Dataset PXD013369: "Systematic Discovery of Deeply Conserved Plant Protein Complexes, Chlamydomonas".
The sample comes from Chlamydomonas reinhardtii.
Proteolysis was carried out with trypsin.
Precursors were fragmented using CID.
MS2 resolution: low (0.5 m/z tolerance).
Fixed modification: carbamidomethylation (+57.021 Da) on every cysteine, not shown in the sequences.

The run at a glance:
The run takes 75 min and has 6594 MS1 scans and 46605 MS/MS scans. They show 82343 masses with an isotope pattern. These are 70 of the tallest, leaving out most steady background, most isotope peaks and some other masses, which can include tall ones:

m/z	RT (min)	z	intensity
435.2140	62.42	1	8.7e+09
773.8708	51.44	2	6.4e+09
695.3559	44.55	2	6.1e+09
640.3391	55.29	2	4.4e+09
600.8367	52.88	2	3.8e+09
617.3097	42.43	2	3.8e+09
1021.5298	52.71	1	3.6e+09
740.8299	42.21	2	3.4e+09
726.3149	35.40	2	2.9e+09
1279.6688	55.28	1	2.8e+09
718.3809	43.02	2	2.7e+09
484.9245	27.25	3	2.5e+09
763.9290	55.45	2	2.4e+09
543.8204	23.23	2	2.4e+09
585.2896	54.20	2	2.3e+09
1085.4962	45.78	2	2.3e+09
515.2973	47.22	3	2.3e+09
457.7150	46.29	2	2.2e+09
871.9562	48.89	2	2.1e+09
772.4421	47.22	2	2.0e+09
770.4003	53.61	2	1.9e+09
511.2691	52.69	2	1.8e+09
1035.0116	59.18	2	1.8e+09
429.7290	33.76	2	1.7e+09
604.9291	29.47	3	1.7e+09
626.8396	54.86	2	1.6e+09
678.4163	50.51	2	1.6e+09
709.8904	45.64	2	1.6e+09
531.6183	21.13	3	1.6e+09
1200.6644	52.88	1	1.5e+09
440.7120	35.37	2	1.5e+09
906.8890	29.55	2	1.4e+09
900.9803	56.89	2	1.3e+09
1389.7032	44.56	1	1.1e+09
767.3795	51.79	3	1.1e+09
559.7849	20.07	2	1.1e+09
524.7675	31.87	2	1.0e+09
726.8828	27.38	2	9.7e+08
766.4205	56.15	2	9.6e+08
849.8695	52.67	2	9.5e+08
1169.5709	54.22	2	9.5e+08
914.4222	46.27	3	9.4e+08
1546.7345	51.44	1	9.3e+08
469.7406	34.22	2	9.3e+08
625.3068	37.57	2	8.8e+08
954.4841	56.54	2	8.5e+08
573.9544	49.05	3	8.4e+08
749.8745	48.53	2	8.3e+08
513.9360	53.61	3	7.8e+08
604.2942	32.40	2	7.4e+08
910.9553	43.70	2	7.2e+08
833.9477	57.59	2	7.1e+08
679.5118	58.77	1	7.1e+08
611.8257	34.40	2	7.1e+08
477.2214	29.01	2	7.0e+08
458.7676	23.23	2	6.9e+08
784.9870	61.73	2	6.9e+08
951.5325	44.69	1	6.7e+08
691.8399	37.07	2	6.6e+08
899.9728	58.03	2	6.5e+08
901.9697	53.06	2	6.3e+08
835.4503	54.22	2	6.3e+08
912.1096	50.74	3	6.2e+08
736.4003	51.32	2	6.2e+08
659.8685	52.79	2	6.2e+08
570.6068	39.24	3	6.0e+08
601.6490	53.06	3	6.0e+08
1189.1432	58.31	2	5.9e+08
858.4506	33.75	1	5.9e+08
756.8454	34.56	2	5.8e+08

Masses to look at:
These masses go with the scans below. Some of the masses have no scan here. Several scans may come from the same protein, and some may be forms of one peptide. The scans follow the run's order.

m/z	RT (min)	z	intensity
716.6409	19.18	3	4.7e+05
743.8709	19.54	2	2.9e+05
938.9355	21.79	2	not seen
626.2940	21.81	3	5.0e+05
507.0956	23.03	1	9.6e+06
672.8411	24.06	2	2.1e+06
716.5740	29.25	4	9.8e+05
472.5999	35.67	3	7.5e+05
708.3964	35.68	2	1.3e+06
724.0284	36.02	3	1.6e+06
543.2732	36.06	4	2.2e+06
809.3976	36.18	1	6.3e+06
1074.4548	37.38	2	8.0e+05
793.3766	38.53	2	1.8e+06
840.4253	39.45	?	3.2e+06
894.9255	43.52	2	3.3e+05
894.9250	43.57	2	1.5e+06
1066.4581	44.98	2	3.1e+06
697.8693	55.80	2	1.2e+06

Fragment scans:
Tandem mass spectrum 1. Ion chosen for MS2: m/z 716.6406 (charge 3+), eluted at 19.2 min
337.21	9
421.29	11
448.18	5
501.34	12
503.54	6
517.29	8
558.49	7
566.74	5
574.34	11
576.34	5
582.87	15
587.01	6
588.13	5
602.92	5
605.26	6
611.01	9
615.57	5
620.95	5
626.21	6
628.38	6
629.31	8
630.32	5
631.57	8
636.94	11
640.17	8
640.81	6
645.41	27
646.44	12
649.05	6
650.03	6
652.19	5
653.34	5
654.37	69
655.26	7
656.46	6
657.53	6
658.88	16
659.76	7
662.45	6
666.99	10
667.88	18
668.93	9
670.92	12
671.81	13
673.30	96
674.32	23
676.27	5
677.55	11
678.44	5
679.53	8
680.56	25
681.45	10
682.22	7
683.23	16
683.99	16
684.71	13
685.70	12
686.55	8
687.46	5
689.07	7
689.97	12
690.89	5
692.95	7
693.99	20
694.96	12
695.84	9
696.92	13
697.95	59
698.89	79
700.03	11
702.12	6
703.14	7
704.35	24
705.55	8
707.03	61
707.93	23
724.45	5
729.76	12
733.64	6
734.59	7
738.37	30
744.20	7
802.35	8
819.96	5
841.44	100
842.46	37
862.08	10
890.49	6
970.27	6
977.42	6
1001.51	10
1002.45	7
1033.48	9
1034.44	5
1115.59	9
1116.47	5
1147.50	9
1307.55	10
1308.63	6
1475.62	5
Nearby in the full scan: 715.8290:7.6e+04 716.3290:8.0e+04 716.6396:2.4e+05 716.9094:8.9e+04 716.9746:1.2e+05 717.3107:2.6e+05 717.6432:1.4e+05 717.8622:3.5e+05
Peptide: VHSVSDM(+15.99)ASAGGDDVAADDVDV
Chance of being right: 0.60
Other candidates: another sequence or form [0.40]
Protein: ubiquitinyl hydrolase 1 (CHLRE_02g117850v5, A0A2K3E3G0), if the peptide is right
Marked peaks: 673.30 -> b14^2, 704.35 -> y7, 501.34 -> b10^2, 1001.51 -> b10, 1033.48 -> y10, 1115.59 -> b12, 1147.50 -> y12, 558.49 -> b12^2, 1002.45 -> b10+i, 1034.44 -> y10+i, 1116.47 -> b12+i

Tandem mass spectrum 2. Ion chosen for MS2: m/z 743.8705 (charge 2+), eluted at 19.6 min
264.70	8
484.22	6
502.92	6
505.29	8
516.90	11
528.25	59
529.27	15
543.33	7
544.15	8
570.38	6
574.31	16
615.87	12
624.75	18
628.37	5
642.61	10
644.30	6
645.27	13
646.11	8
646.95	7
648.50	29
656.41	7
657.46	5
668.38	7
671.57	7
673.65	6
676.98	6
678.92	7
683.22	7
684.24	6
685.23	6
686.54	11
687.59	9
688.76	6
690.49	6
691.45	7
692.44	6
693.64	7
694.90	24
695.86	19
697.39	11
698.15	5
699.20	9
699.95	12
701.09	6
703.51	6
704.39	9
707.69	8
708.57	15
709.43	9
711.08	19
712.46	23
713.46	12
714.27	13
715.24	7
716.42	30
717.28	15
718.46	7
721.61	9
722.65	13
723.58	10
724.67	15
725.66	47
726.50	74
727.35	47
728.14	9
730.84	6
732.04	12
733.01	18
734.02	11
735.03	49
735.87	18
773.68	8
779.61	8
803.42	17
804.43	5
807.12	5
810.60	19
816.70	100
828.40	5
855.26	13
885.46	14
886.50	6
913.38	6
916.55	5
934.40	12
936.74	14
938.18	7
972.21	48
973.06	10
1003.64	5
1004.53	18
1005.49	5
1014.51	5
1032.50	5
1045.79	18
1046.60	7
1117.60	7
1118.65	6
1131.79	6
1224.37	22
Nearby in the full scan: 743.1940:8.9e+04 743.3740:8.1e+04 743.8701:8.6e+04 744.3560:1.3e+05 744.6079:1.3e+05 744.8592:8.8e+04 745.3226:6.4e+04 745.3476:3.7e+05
Peptide: AQAVNSLSAAGGGGGGGR
Chance of being right: 0.90
Protein: Replication protein A subunit (CHLRE_17g718850v5, A0A2K3CQ68)
Marked peaks: 735.03 -> precursor-18^2, 716.42 -> y10, 803.42 -> y11, 574.31 -> y8, 708.57 -> y17^2, 717.28 -> y10+i, 645.27 -> y9, 543.33 -> a6, 1117.60 -> y14, 656.41 -> a7, 913.38 -> b10, 484.22 -> b5, 1118.65 -> y14+i, 1003.64 -> y13, 628.37 -> y9-17, 804.43 -> y11+i, 916.55 -> y12

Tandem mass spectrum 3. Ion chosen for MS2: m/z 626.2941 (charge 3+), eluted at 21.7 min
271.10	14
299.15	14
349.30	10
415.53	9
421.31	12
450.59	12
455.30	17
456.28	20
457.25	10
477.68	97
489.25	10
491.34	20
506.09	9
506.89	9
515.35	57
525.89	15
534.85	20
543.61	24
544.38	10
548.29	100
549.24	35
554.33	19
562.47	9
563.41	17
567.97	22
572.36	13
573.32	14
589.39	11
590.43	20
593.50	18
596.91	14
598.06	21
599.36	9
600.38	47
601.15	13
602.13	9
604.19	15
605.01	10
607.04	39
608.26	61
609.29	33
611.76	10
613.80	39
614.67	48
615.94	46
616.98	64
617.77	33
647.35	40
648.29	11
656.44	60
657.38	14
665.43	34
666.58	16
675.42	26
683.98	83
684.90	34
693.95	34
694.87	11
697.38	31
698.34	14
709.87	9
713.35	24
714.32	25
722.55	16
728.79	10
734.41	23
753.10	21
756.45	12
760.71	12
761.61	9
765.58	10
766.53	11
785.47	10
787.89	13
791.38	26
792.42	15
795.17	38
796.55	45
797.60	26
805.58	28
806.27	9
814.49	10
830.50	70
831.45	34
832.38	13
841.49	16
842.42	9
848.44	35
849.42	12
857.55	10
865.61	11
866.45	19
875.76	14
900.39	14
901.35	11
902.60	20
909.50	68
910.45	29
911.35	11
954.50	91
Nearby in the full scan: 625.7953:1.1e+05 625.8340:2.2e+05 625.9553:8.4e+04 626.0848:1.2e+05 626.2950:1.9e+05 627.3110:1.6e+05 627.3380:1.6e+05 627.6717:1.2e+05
Peptide: SGYHTPAGEEGGSVGGSSLK
Chance of being right: 0.99
Protein: non-specific serine/threonine protein kinase (CHLRE_01g040200v5, A0A2K3E7B5)
Marked peaks: 548.29 -> y6, 515.35 -> b10^2, 615.94 -> b13^2, 647.35 -> y7, 848.44 -> y10, 549.24 -> y6+i, 693.95 -> b15^2, 665.43 -> b14^2, 791.38 -> y9, 714.32 -> b7, 734.41 -> y8, 491.34 -> y5, 722.55 -> b16^2, 792.42 -> y9+i, 900.39 -> b9, 572.36 -> b12^2, 849.42 -> y10+i, 648.29 -> y7+i, 489.25 -> y11^2, 785.47 -> y17^2

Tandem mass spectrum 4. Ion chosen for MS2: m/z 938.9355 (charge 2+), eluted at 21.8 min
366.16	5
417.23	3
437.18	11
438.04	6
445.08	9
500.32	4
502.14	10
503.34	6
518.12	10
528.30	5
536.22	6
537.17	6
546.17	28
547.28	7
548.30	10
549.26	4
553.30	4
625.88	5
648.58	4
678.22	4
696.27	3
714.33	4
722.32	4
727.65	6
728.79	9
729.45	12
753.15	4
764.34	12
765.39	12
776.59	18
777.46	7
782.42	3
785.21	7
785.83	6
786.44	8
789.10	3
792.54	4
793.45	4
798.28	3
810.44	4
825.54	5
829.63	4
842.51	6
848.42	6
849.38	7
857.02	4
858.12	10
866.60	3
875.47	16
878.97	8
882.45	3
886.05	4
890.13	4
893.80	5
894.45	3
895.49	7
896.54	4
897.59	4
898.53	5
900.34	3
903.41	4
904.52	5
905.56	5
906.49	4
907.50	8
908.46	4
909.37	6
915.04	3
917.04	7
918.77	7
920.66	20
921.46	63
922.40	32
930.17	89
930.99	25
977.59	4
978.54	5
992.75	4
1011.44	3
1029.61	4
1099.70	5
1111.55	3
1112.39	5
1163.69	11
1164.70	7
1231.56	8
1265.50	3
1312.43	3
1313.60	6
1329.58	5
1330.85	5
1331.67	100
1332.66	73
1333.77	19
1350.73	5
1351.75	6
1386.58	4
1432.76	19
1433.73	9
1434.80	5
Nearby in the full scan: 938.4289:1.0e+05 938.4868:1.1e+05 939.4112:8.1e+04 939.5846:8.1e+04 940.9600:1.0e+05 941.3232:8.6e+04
Same neutral mass as scan 3, at another charge and at about the same time. Recurring here: that scan's b7, b9, y6 and y10.
Peptide: SGYHTPAGEEGGSVGGSSLK
Chance of being right: 0.99
Protein: non-specific serine/threonine protein kinase (CHLRE_01g040200v5, A0A2K3E7B5)
Marked peaks: 1331.67 -> y15, 930.17 -> precursor-18^2, 1332.66 -> y15+i, 546.17 -> b5, 1432.76 -> y16, 776.59 -> y17-18^2, 1163.69 -> y13, 518.12 -> a5, 858.12 -> y18-18^2, 548.30 -> y6, 445.08 -> b4, 1433.73 -> y16+i, 1164.70 -> y13+i, 547.28 -> b5+i, 848.42 -> y10, 1313.60 -> y15-18, 528.30 -> b5-18, 1329.58 -> b14, 714.33 -> b7, 977.59 -> y11, 549.26 -> y6+i, 1386.58 -> b15, 882.45 -> b9-18, 696.27 -> b7-18, 1011.44 -> b10-18, 900.34 -> b9

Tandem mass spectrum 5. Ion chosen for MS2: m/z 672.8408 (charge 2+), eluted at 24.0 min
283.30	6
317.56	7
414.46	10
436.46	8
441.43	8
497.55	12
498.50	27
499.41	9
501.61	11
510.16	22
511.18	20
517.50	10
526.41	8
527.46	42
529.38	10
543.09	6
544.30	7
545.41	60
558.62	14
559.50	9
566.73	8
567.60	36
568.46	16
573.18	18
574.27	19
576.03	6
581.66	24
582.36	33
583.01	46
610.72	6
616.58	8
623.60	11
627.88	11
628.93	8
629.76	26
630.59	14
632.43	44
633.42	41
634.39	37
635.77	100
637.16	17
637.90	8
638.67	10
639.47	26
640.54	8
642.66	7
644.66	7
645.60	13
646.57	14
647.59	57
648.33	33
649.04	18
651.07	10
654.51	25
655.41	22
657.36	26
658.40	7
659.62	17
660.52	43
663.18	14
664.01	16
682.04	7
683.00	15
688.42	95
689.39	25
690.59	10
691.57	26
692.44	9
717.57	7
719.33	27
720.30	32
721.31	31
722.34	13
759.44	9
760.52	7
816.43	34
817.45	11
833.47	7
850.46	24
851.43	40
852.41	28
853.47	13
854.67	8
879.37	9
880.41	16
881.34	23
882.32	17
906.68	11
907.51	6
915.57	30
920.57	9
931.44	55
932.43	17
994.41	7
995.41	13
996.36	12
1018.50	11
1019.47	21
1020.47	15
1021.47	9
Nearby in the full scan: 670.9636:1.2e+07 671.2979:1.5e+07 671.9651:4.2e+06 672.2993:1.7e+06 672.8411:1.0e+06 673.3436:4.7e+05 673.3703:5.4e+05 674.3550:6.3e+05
Peptide: LSGGVDGAPSETVR
Chance of being right: 0.80
Other candidates: another sequence or form [0.20]
Protein: Selenoprotein F (CHLRE_01g038950v5, A8HMD5), if the peptide is right
Marked peaks: 688.42 -> y6, 931.44 -> y9, 816.43 -> y8, 657.36 -> b8, 689.39 -> y6+i, 932.43 -> y9+i, 664.01 -> precursor-18^2, 817.45 -> y8+i, 529.38 -> b6, 759.44 -> y7, 658.40 -> b8+i, 544.30 -> y11^2

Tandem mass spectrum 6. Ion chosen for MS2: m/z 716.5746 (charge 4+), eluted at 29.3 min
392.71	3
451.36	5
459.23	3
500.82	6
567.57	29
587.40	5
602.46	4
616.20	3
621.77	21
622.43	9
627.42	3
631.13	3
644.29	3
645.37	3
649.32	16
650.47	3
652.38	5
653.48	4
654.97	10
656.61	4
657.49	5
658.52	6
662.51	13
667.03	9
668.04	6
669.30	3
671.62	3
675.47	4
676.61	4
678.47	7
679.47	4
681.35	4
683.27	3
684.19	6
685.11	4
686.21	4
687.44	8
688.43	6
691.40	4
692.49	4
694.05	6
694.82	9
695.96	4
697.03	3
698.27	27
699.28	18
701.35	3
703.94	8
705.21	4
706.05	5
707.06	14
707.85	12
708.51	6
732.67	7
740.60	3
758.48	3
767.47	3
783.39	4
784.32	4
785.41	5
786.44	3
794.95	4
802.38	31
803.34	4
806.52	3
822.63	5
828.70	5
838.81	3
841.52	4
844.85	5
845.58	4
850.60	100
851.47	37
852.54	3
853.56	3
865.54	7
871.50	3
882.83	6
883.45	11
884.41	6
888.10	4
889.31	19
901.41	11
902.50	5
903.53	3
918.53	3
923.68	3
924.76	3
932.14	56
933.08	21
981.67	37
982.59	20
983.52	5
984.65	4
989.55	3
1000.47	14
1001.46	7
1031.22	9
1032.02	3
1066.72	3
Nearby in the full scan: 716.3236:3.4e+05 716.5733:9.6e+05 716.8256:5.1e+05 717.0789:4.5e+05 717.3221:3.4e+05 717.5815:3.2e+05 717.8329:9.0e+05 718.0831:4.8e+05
Peptide: TDNQGGASAVVYPSCPHDFNGRPCQK picked at isotope +1
Chance of being right: 0.99
Protein: Replication protein A subunit (CHLRE_17g718850v5, A0A2K3CQ68)
Marked peaks: 850.60 -> y14^2, 932.14 -> y15^2, 981.67 -> y16^2, 567.57 -> y14^3, 621.77 -> y15^3 or b13-18^2, 1000.47 -> b11, 901.41 -> b10, 883.45 -> b10-18, 654.97 -> y16^3, 1031.22 -> y17^2, 1001.46 -> b11+i, 902.50 -> b10+i, 644.29 -> b7, 459.23 -> b4

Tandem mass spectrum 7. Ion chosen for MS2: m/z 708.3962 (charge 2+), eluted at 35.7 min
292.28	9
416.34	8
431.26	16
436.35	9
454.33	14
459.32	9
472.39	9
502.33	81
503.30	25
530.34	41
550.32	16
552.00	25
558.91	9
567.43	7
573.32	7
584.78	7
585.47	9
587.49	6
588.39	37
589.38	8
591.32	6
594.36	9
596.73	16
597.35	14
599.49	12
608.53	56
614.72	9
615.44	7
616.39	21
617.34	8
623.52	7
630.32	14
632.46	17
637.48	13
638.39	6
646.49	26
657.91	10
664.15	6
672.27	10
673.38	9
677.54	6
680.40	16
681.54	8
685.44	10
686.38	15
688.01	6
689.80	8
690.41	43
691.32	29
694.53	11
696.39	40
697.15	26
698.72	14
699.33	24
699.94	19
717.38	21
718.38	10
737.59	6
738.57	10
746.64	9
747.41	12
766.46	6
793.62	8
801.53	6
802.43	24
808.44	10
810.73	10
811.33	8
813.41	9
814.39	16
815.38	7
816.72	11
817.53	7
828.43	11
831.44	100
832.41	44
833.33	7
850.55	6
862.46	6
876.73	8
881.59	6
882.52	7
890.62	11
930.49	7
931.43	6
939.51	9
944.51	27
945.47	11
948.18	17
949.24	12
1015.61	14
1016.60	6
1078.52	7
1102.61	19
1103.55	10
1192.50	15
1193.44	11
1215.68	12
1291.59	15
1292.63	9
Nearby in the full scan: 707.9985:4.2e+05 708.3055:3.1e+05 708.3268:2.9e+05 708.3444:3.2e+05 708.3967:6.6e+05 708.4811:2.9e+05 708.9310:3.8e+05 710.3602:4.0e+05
Peptide: TVLSAIKDENLGR
Chance of being right: 0.99
Protein: Replication protein A subunit (CHLRE_17g718850v5, A0A2K3CQ68)
Marked peaks: 831.44 -> y7, 608.53 -> y11^2, 832.41 -> y7+i, 696.39 -> b7-17, 588.39 -> y5, 944.51 -> y8, 552.00 -> y10^2, 699.33 -> precursor-18^2, 1102.61 -> y10, 814.39 -> y7-17, 454.33 -> b5-18, 1015.61 -> y9, 1215.68 -> y11, 828.43 -> b8, 945.47 -> y8+i, 657.91 -> y12^2, 1103.55 -> y10+i, 459.32 -> y4, 939.51 -> b9-18, 585.47 -> b6, 813.41 -> y7-18, 472.39 -> b5, 589.38 -> y5+i, 811.33 -> b8-17, 416.34 -> y7^2, 815.38 -> y7-17+i, 567.43 -> b6-18, 1016.60 -> y9+i

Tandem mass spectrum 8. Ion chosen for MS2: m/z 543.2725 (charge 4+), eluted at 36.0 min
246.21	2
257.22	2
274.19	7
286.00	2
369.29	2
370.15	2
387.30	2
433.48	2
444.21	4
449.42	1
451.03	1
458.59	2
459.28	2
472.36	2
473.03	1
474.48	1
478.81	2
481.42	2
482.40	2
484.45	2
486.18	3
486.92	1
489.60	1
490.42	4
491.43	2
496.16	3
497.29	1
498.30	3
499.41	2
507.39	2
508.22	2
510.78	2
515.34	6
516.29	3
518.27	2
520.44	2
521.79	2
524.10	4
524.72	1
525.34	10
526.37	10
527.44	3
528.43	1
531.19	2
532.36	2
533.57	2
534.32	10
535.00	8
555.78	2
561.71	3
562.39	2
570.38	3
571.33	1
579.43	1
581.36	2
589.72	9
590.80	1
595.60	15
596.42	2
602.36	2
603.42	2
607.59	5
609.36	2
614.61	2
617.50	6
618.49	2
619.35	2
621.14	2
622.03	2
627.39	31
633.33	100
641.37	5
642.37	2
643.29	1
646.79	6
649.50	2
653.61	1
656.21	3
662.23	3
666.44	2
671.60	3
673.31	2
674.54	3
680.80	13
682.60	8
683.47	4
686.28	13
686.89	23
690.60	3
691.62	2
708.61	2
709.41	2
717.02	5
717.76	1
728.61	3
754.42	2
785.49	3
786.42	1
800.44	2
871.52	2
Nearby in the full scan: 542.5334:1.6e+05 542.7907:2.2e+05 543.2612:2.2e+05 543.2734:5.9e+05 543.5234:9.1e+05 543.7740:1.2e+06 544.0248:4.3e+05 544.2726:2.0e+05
Peptide: LCLTLHTNEGNYLAHTQGK
Chance of being right: 0.99
Protein: SPL2m (SPL2m, D5LB15)
Marked peaks: 633.33 -> y17^3, 627.39 -> b11^2, 595.60 -> y16^3, 274.19 -> b2, 641.37 -> y6, 717.02 -> y13^2, 785.49 -> y14^2, 642.37 -> y6+i

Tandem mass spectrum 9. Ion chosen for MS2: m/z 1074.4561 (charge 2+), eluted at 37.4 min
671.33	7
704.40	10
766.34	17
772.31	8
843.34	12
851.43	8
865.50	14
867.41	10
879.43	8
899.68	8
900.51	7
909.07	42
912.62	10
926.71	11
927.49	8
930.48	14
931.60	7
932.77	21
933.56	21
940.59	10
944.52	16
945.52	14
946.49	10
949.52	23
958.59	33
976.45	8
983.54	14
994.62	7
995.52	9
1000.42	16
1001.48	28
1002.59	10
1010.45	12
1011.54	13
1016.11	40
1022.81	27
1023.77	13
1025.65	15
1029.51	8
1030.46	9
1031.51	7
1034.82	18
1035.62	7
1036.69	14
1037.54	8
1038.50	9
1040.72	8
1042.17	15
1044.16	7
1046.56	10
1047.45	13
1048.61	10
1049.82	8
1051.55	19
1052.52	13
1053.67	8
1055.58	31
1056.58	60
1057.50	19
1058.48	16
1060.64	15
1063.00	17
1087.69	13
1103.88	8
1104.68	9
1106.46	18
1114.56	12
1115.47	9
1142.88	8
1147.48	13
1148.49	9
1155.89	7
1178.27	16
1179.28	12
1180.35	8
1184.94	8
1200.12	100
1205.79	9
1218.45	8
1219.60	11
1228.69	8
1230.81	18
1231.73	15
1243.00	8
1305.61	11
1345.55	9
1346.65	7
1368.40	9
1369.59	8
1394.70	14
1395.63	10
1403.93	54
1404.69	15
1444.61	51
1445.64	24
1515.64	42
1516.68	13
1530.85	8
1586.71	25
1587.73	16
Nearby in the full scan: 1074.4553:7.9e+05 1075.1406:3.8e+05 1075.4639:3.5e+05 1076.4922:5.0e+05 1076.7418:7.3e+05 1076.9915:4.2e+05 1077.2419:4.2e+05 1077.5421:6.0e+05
Peptide: VHSVSDM(+15.99)ASAGGDDVAADDVDV
Chance of being right: 0.98
Protein: ubiquitinyl hydrolase 1 (CHLRE_02g117850v5, A0A2K3E3G0)
Marked peaks: 1444.61 -> b15, 1515.64 -> b16, 909.07 -> b19^2, 1016.11 -> b21^2 or y21-18^2, 958.59 -> b20^2, 1001.48 -> b10, 1586.71 -> b17, 1445.64 -> b15+i, 1587.73 -> b17+i, 983.54 -> b10-18, 930.48 -> b9, 1147.48 -> y12, 1516.68 -> b16+i, 843.34 -> b8, 1305.61 -> y14, 1002.59 -> b10+i, 704.40 -> y7, 1345.55 -> b14, 1148.49 -> y12+i, 1218.45 -> y13, 772.31 -> b7, 931.60 -> b9+i, 1346.65 -> b14+i

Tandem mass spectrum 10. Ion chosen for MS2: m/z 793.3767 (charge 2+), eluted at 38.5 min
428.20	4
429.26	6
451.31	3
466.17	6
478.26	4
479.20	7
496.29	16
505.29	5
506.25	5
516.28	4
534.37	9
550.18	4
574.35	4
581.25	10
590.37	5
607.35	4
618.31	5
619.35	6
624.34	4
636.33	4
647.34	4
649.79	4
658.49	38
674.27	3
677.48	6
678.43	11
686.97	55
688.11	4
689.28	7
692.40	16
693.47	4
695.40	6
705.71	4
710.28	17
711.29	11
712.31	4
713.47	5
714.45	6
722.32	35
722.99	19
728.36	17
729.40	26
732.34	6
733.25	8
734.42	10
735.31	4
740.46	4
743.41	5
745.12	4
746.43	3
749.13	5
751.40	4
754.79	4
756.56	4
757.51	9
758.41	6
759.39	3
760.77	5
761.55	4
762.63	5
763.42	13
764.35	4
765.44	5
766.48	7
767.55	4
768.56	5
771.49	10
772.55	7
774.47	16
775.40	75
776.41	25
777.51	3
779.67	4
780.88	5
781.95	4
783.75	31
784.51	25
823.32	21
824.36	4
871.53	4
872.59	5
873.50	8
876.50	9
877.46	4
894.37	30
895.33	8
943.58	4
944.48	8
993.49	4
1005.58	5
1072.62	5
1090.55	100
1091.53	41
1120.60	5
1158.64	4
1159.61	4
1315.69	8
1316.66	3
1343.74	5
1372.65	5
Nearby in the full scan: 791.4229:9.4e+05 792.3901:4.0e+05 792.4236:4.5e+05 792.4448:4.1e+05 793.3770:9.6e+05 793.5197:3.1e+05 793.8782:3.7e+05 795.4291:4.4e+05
Peptide: AAAGPQPVALEDCMR
Chance of being right: 0.99
Protein: ubiquitinyl hydrolase 1 (CHLRE_02g117850v5, A0A2K3E3G0)
Marked peaks: 1090.55 -> y9, 686.97 -> y12^2, 1091.53 -> y9+i, 658.49 -> y11^2, 722.32 -> y13^2, 894.37 -> y7, 823.32 -> y6, 710.28 -> y5, 692.40 -> b8, 496.29 -> b6, 763.42 -> b9, 581.25 -> y4, 876.50 -> b10, 1315.69 -> y11, 895.33 -> y7+i, 479.20 -> b6-17, 466.17 -> y3, 1120.60 -> b12, 1005.58 -> b11, 1372.65 -> y12, 478.26 -> b6-18, 824.36 -> y6+i, 764.35 -> b9+i, 693.47 -> b8+i, 993.49 -> y8, 1316.66 -> y11+i, 746.43 -> b9-17

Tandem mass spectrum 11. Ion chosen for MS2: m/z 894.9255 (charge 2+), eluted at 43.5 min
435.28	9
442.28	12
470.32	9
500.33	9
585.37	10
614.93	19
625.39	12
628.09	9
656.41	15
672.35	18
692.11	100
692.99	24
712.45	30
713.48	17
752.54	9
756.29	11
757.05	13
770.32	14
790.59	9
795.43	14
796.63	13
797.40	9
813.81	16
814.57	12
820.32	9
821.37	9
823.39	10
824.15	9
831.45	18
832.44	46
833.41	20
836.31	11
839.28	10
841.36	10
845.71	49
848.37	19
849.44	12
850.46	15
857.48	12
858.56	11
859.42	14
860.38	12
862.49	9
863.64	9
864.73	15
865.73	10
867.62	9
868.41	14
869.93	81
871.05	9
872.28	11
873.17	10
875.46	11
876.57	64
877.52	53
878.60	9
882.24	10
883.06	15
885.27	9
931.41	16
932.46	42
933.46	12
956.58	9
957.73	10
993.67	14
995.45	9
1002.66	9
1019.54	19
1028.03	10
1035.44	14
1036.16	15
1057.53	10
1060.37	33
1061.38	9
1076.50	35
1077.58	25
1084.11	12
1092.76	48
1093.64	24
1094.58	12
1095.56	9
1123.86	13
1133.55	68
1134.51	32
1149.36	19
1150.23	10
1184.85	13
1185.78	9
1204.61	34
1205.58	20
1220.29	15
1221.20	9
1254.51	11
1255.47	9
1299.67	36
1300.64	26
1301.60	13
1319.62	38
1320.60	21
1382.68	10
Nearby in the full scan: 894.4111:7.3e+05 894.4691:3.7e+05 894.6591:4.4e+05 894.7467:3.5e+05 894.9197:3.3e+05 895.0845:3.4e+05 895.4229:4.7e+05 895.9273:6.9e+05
Peptide: VADALDAGGSGYSSYSLR
Chance of being right: 0.99
Protein: ubiquitinyl hydrolase 1 (CHLRE_02g117850v5, A0A2K3E3G0)
Marked peaks: 1133.55 -> y11, 845.71 -> y17^2, 932.46 -> y8, 1319.62 -> y13, 1076.50 -> y10, 1204.61 -> y12, 1134.51 -> y11+i, 712.45 -> y6, 1320.60 -> y13+i, 1205.58 -> y12+i, 1019.54 -> y9, 656.41 -> b7, 770.32 -> b9, 442.28 -> a5, 625.39 -> y5, 857.48 -> b10, 933.46 -> y8+i, 875.46 -> y7, 585.37 -> b6, 470.32 -> b5

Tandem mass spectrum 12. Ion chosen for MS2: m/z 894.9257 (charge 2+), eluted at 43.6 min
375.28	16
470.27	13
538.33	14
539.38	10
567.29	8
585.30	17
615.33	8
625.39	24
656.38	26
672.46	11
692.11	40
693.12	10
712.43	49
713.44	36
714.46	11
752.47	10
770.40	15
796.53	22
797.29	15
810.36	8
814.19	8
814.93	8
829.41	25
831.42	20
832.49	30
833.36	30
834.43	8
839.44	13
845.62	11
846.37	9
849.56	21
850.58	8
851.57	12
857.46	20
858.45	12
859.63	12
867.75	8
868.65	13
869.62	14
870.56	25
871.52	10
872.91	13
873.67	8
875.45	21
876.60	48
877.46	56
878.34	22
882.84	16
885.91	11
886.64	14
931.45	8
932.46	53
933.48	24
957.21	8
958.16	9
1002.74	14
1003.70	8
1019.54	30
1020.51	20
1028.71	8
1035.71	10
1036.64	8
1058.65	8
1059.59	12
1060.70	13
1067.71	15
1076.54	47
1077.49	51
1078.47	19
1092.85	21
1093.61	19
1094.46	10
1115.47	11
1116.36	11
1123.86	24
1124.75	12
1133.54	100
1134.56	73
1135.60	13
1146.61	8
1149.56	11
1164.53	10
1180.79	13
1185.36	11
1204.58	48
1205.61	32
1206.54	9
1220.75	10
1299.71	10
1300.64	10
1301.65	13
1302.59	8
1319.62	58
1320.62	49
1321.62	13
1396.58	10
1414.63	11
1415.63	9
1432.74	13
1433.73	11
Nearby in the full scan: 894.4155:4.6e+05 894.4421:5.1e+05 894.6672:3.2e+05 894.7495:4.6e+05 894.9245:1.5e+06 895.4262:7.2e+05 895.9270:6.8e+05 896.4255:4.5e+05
Same precursor as scan 11 and at about the same time. The peaks in common include scan 11's y7, y8, y9, y10, y11, y12, y13 and y17^2.
Peptide: VADALDAGGSGYSSYSLR
Chance of being right: 0.99
Protein: ubiquitinyl hydrolase 1 (CHLRE_02g117850v5, A0A2K3E3G0)
Marked peaks: 1133.54 -> y11, 1134.56 -> y11+i, 1319.62 -> y13, 932.46 -> y8, 1077.49 -> b12, 712.43 -> y6, 1320.62 -> y13+i, 1204.58 -> y12, 1076.54 -> y10, 1205.61 -> y12+i, 1019.54 -> y9, 656.38 -> b7, 625.39 -> y5, 933.48 -> y8+i, 875.45 -> y7, 857.46 -> b10, 1020.51 -> y9+i, 1078.47 -> b12+i, 585.30 -> b6, 375.28 -> y3, 770.40 -> b9, 538.33 -> y4, 470.27 -> b5, 839.44 -> b10-18, 1301.65 -> y13-18, 1432.74 -> y14, 1059.59 -> b12-18 or y10-17, 1414.63 -> b15, 845.62 -> y17^2, 885.91 -> precursor-18^2, 1433.73 -> y14+i, 752.47 -> y15^2 or b9-18, 1164.53 -> b13, 1396.58 -> b15-18, 1146.61 -> b13-18

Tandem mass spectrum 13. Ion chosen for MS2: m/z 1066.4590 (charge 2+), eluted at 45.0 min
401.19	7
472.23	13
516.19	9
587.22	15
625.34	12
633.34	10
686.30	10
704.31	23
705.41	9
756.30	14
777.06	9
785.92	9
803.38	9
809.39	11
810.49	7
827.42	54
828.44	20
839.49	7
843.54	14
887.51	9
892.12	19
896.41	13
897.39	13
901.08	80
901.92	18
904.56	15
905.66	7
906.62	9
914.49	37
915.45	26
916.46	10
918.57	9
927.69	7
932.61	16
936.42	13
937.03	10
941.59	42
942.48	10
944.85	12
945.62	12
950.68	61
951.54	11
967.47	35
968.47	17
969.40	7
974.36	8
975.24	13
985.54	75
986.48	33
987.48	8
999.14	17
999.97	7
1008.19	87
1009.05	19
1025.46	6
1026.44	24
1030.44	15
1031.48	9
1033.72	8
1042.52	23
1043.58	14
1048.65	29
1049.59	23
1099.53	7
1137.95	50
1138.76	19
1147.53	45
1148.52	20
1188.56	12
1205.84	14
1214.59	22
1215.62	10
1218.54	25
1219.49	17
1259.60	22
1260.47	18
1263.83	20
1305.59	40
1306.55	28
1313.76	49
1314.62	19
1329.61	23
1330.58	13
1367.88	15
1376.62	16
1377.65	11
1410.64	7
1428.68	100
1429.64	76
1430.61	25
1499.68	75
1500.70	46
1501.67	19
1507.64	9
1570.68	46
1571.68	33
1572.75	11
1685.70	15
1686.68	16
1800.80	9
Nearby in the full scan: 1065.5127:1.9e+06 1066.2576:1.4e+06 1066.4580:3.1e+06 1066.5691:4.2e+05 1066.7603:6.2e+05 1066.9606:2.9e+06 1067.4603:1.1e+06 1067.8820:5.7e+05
Relative to scan 9, this peptide measures about 15.99 Da lighter. Shared peaks include that scan's y7, y12, y13 and y14. Moved by the same mass: scan 9's b7 to 756.30, b8 to 827.42, b9 to 914.49, b10 to 985.54, b14 to 1329.61.
Peptide: VHSVSDMASAGGDDVAADDVDV
Chance of being right: 0.99
Protein: ubiquitinyl hydrolase 1 (CHLRE_02g117850v5, A0A2K3E3G0)
Marked peaks: 1428.68 -> b15, 1008.19 -> b21^2 or y21-18^2, 901.08 -> b19^2, 1429.64 -> b15+i, 1499.68 -> b16, 985.54 -> b10, 950.68 -> b20^2, 827.42 -> b8, 1500.70 -> b16+i, 1570.68 -> b17, 1147.53 -> y12, 1305.59 -> y14, 914.49 -> b9, 967.47 -> b10-18, 986.48 -> b10+i, 1571.68 -> b17+i, 1306.55 -> y14+i, 915.45 -> b9+i, 1218.54 -> y13, 1042.52 -> b11, 704.31 -> y7, 1329.61 -> b14, 1214.59 -> b13, 1148.52 -> y12+i, 828.44 -> b8+i, 1219.49 -> y13+i, 968.47 -> b10-18+i, 1686.68 -> b18+i, 1376.62 -> y15, 1685.70 -> b18, 1043.58 -> b11+i, 756.30 -> b7, 843.54 -> b18^2, 1330.58 -> b14+i, 896.41 -> b9-18, 625.34 -> b6, 809.39 -> b8-18, 1377.65 -> y15+i, 1215.62 -> b13+i, 633.34 -> y6, 686.30 -> y7-18, 705.41 -> y7+i, 803.38 -> y8, 918.57 -> y9, 1507.64 -> y16, 1800.80 -> b19, 1099.53 -> b12, 810.49 -> b8-18+i, 1410.64 -> b15-18, 1025.46 -> b11-17

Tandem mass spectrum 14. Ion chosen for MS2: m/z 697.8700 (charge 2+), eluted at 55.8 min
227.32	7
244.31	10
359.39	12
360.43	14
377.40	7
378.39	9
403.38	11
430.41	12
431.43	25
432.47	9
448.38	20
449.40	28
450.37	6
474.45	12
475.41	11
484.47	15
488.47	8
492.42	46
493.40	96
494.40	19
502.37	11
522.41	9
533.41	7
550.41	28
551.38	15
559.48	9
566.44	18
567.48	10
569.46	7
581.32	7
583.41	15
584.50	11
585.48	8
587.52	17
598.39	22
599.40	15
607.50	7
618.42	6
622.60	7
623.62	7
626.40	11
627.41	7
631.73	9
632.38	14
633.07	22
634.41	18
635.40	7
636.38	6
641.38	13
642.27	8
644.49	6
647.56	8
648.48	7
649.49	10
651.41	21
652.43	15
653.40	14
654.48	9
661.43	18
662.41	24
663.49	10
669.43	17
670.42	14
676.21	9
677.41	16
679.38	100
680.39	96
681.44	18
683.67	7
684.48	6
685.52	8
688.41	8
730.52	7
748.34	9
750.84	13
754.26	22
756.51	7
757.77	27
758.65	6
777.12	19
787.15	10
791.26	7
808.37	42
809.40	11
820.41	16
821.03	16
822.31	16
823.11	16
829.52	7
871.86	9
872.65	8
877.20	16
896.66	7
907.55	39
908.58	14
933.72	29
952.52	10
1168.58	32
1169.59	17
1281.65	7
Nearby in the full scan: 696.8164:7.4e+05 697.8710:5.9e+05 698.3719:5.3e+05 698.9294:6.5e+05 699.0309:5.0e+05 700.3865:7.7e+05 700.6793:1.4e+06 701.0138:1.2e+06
Peptide: LLGGFVLEFEDR
Chance of being right: 0.90
Protein: Uncharacterized protein (CHLRE_16g680000v5, A8J3U9)
Marked peaks: 808.37 -> y6, 907.55 -> y7, 1168.58 -> y10, 566.44 -> y4, 1169.59 -> y10+i, 587.52 -> b6, 677.41 -> y5-18, 908.58 -> y7+i, 641.38 -> y11^2, 809.40 -> y6+i, 488.47 -> b5, 569.46 -> b6-18, 227.32 -> b2, 1281.65 -> y11, 829.52 -> b8, 791.26 -> y6-17

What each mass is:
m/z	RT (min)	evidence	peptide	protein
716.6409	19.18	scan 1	VHSVSDM(+15.99)ASAGGDDVAADDVDV (uncertain)	ubiquitinyl hydrolase 1 (A0A2K3E3G0), if the peptide is right
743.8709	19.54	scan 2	AQAVNSLSAAGGGGGGGR	Replication protein A subunit (A0A2K3CQ68)
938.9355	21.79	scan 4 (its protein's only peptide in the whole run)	SGYHTPAGEEGGSVGGSSLK	non-specific serine/threonine protein kinase (A0A2K3E7B5) (rests on one peptide)
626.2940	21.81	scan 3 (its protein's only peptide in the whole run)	SGYHTPAGEEGGSVGGSSLK	non-specific serine/threonine protein kinase (A0A2K3E7B5) (rests on one peptide)
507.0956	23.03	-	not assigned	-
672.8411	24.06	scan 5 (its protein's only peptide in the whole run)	LSGGVDGAPSETVR (uncertain)	Selenoprotein F (A8HMD5), if the peptide is right (rests on one peptide)
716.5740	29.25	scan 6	TDNQGGASAVVYPSCPHDFNGRPCQK picked at isotope +1	Replication protein A subunit (A0A2K3CQ68)
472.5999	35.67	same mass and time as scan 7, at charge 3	TVLSAIKDENLGR	Replication protein A subunit (A0A2K3CQ68)
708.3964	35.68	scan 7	TVLSAIKDENLGR	Replication protein A subunit (A0A2K3CQ68)
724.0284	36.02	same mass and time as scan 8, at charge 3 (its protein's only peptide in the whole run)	LCLTLHTNEGNYLAHTQGK	SPL2m (rests on one peptide)
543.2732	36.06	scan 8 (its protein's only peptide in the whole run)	LCLTLHTNEGNYLAHTQGK	SPL2m (rests on one peptide)
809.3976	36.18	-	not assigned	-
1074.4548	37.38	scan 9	VHSVSDM(+15.99)ASAGGDDVAADDVDV	ubiquitinyl hydrolase 1 (A0A2K3E3G0)
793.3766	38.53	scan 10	AAAGPQPVALEDCMR	ubiquitinyl hydrolase 1 (A0A2K3E3G0)
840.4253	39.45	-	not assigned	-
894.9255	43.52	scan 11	VADALDAGGSGYSSYSLR	ubiquitinyl hydrolase 1 (A0A2K3E3G0)
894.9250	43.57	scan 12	VADALDAGGSGYSSYSLR	ubiquitinyl hydrolase 1 (A0A2K3E3G0)
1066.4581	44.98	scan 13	VHSVSDMASAGGDDVAADDVDV	ubiquitinyl hydrolase 1 (A0A2K3E3G0)
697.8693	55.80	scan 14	LLGGFVLEFEDR	Uncharacterized protein (A8J3U9)

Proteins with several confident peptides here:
- Scans 2, 6 and 7: 3 peptides of Replication protein A subunit (CHLRE_17g718850v5, A0A2K3CQ68). These scans cover residues 542-559, 564-576 and 594-619 of its 951 residues.
- Scans 9, 10, 11, 12 and 13: 3 peptides of ubiquitinyl hydrolase 1 (CHLRE_02g117850v5, A0A2K3E3G0). These scans cover residues 673-690, 1046-1060 and 1471-1492 of its 1492 residues. Scan 1 may belong here too.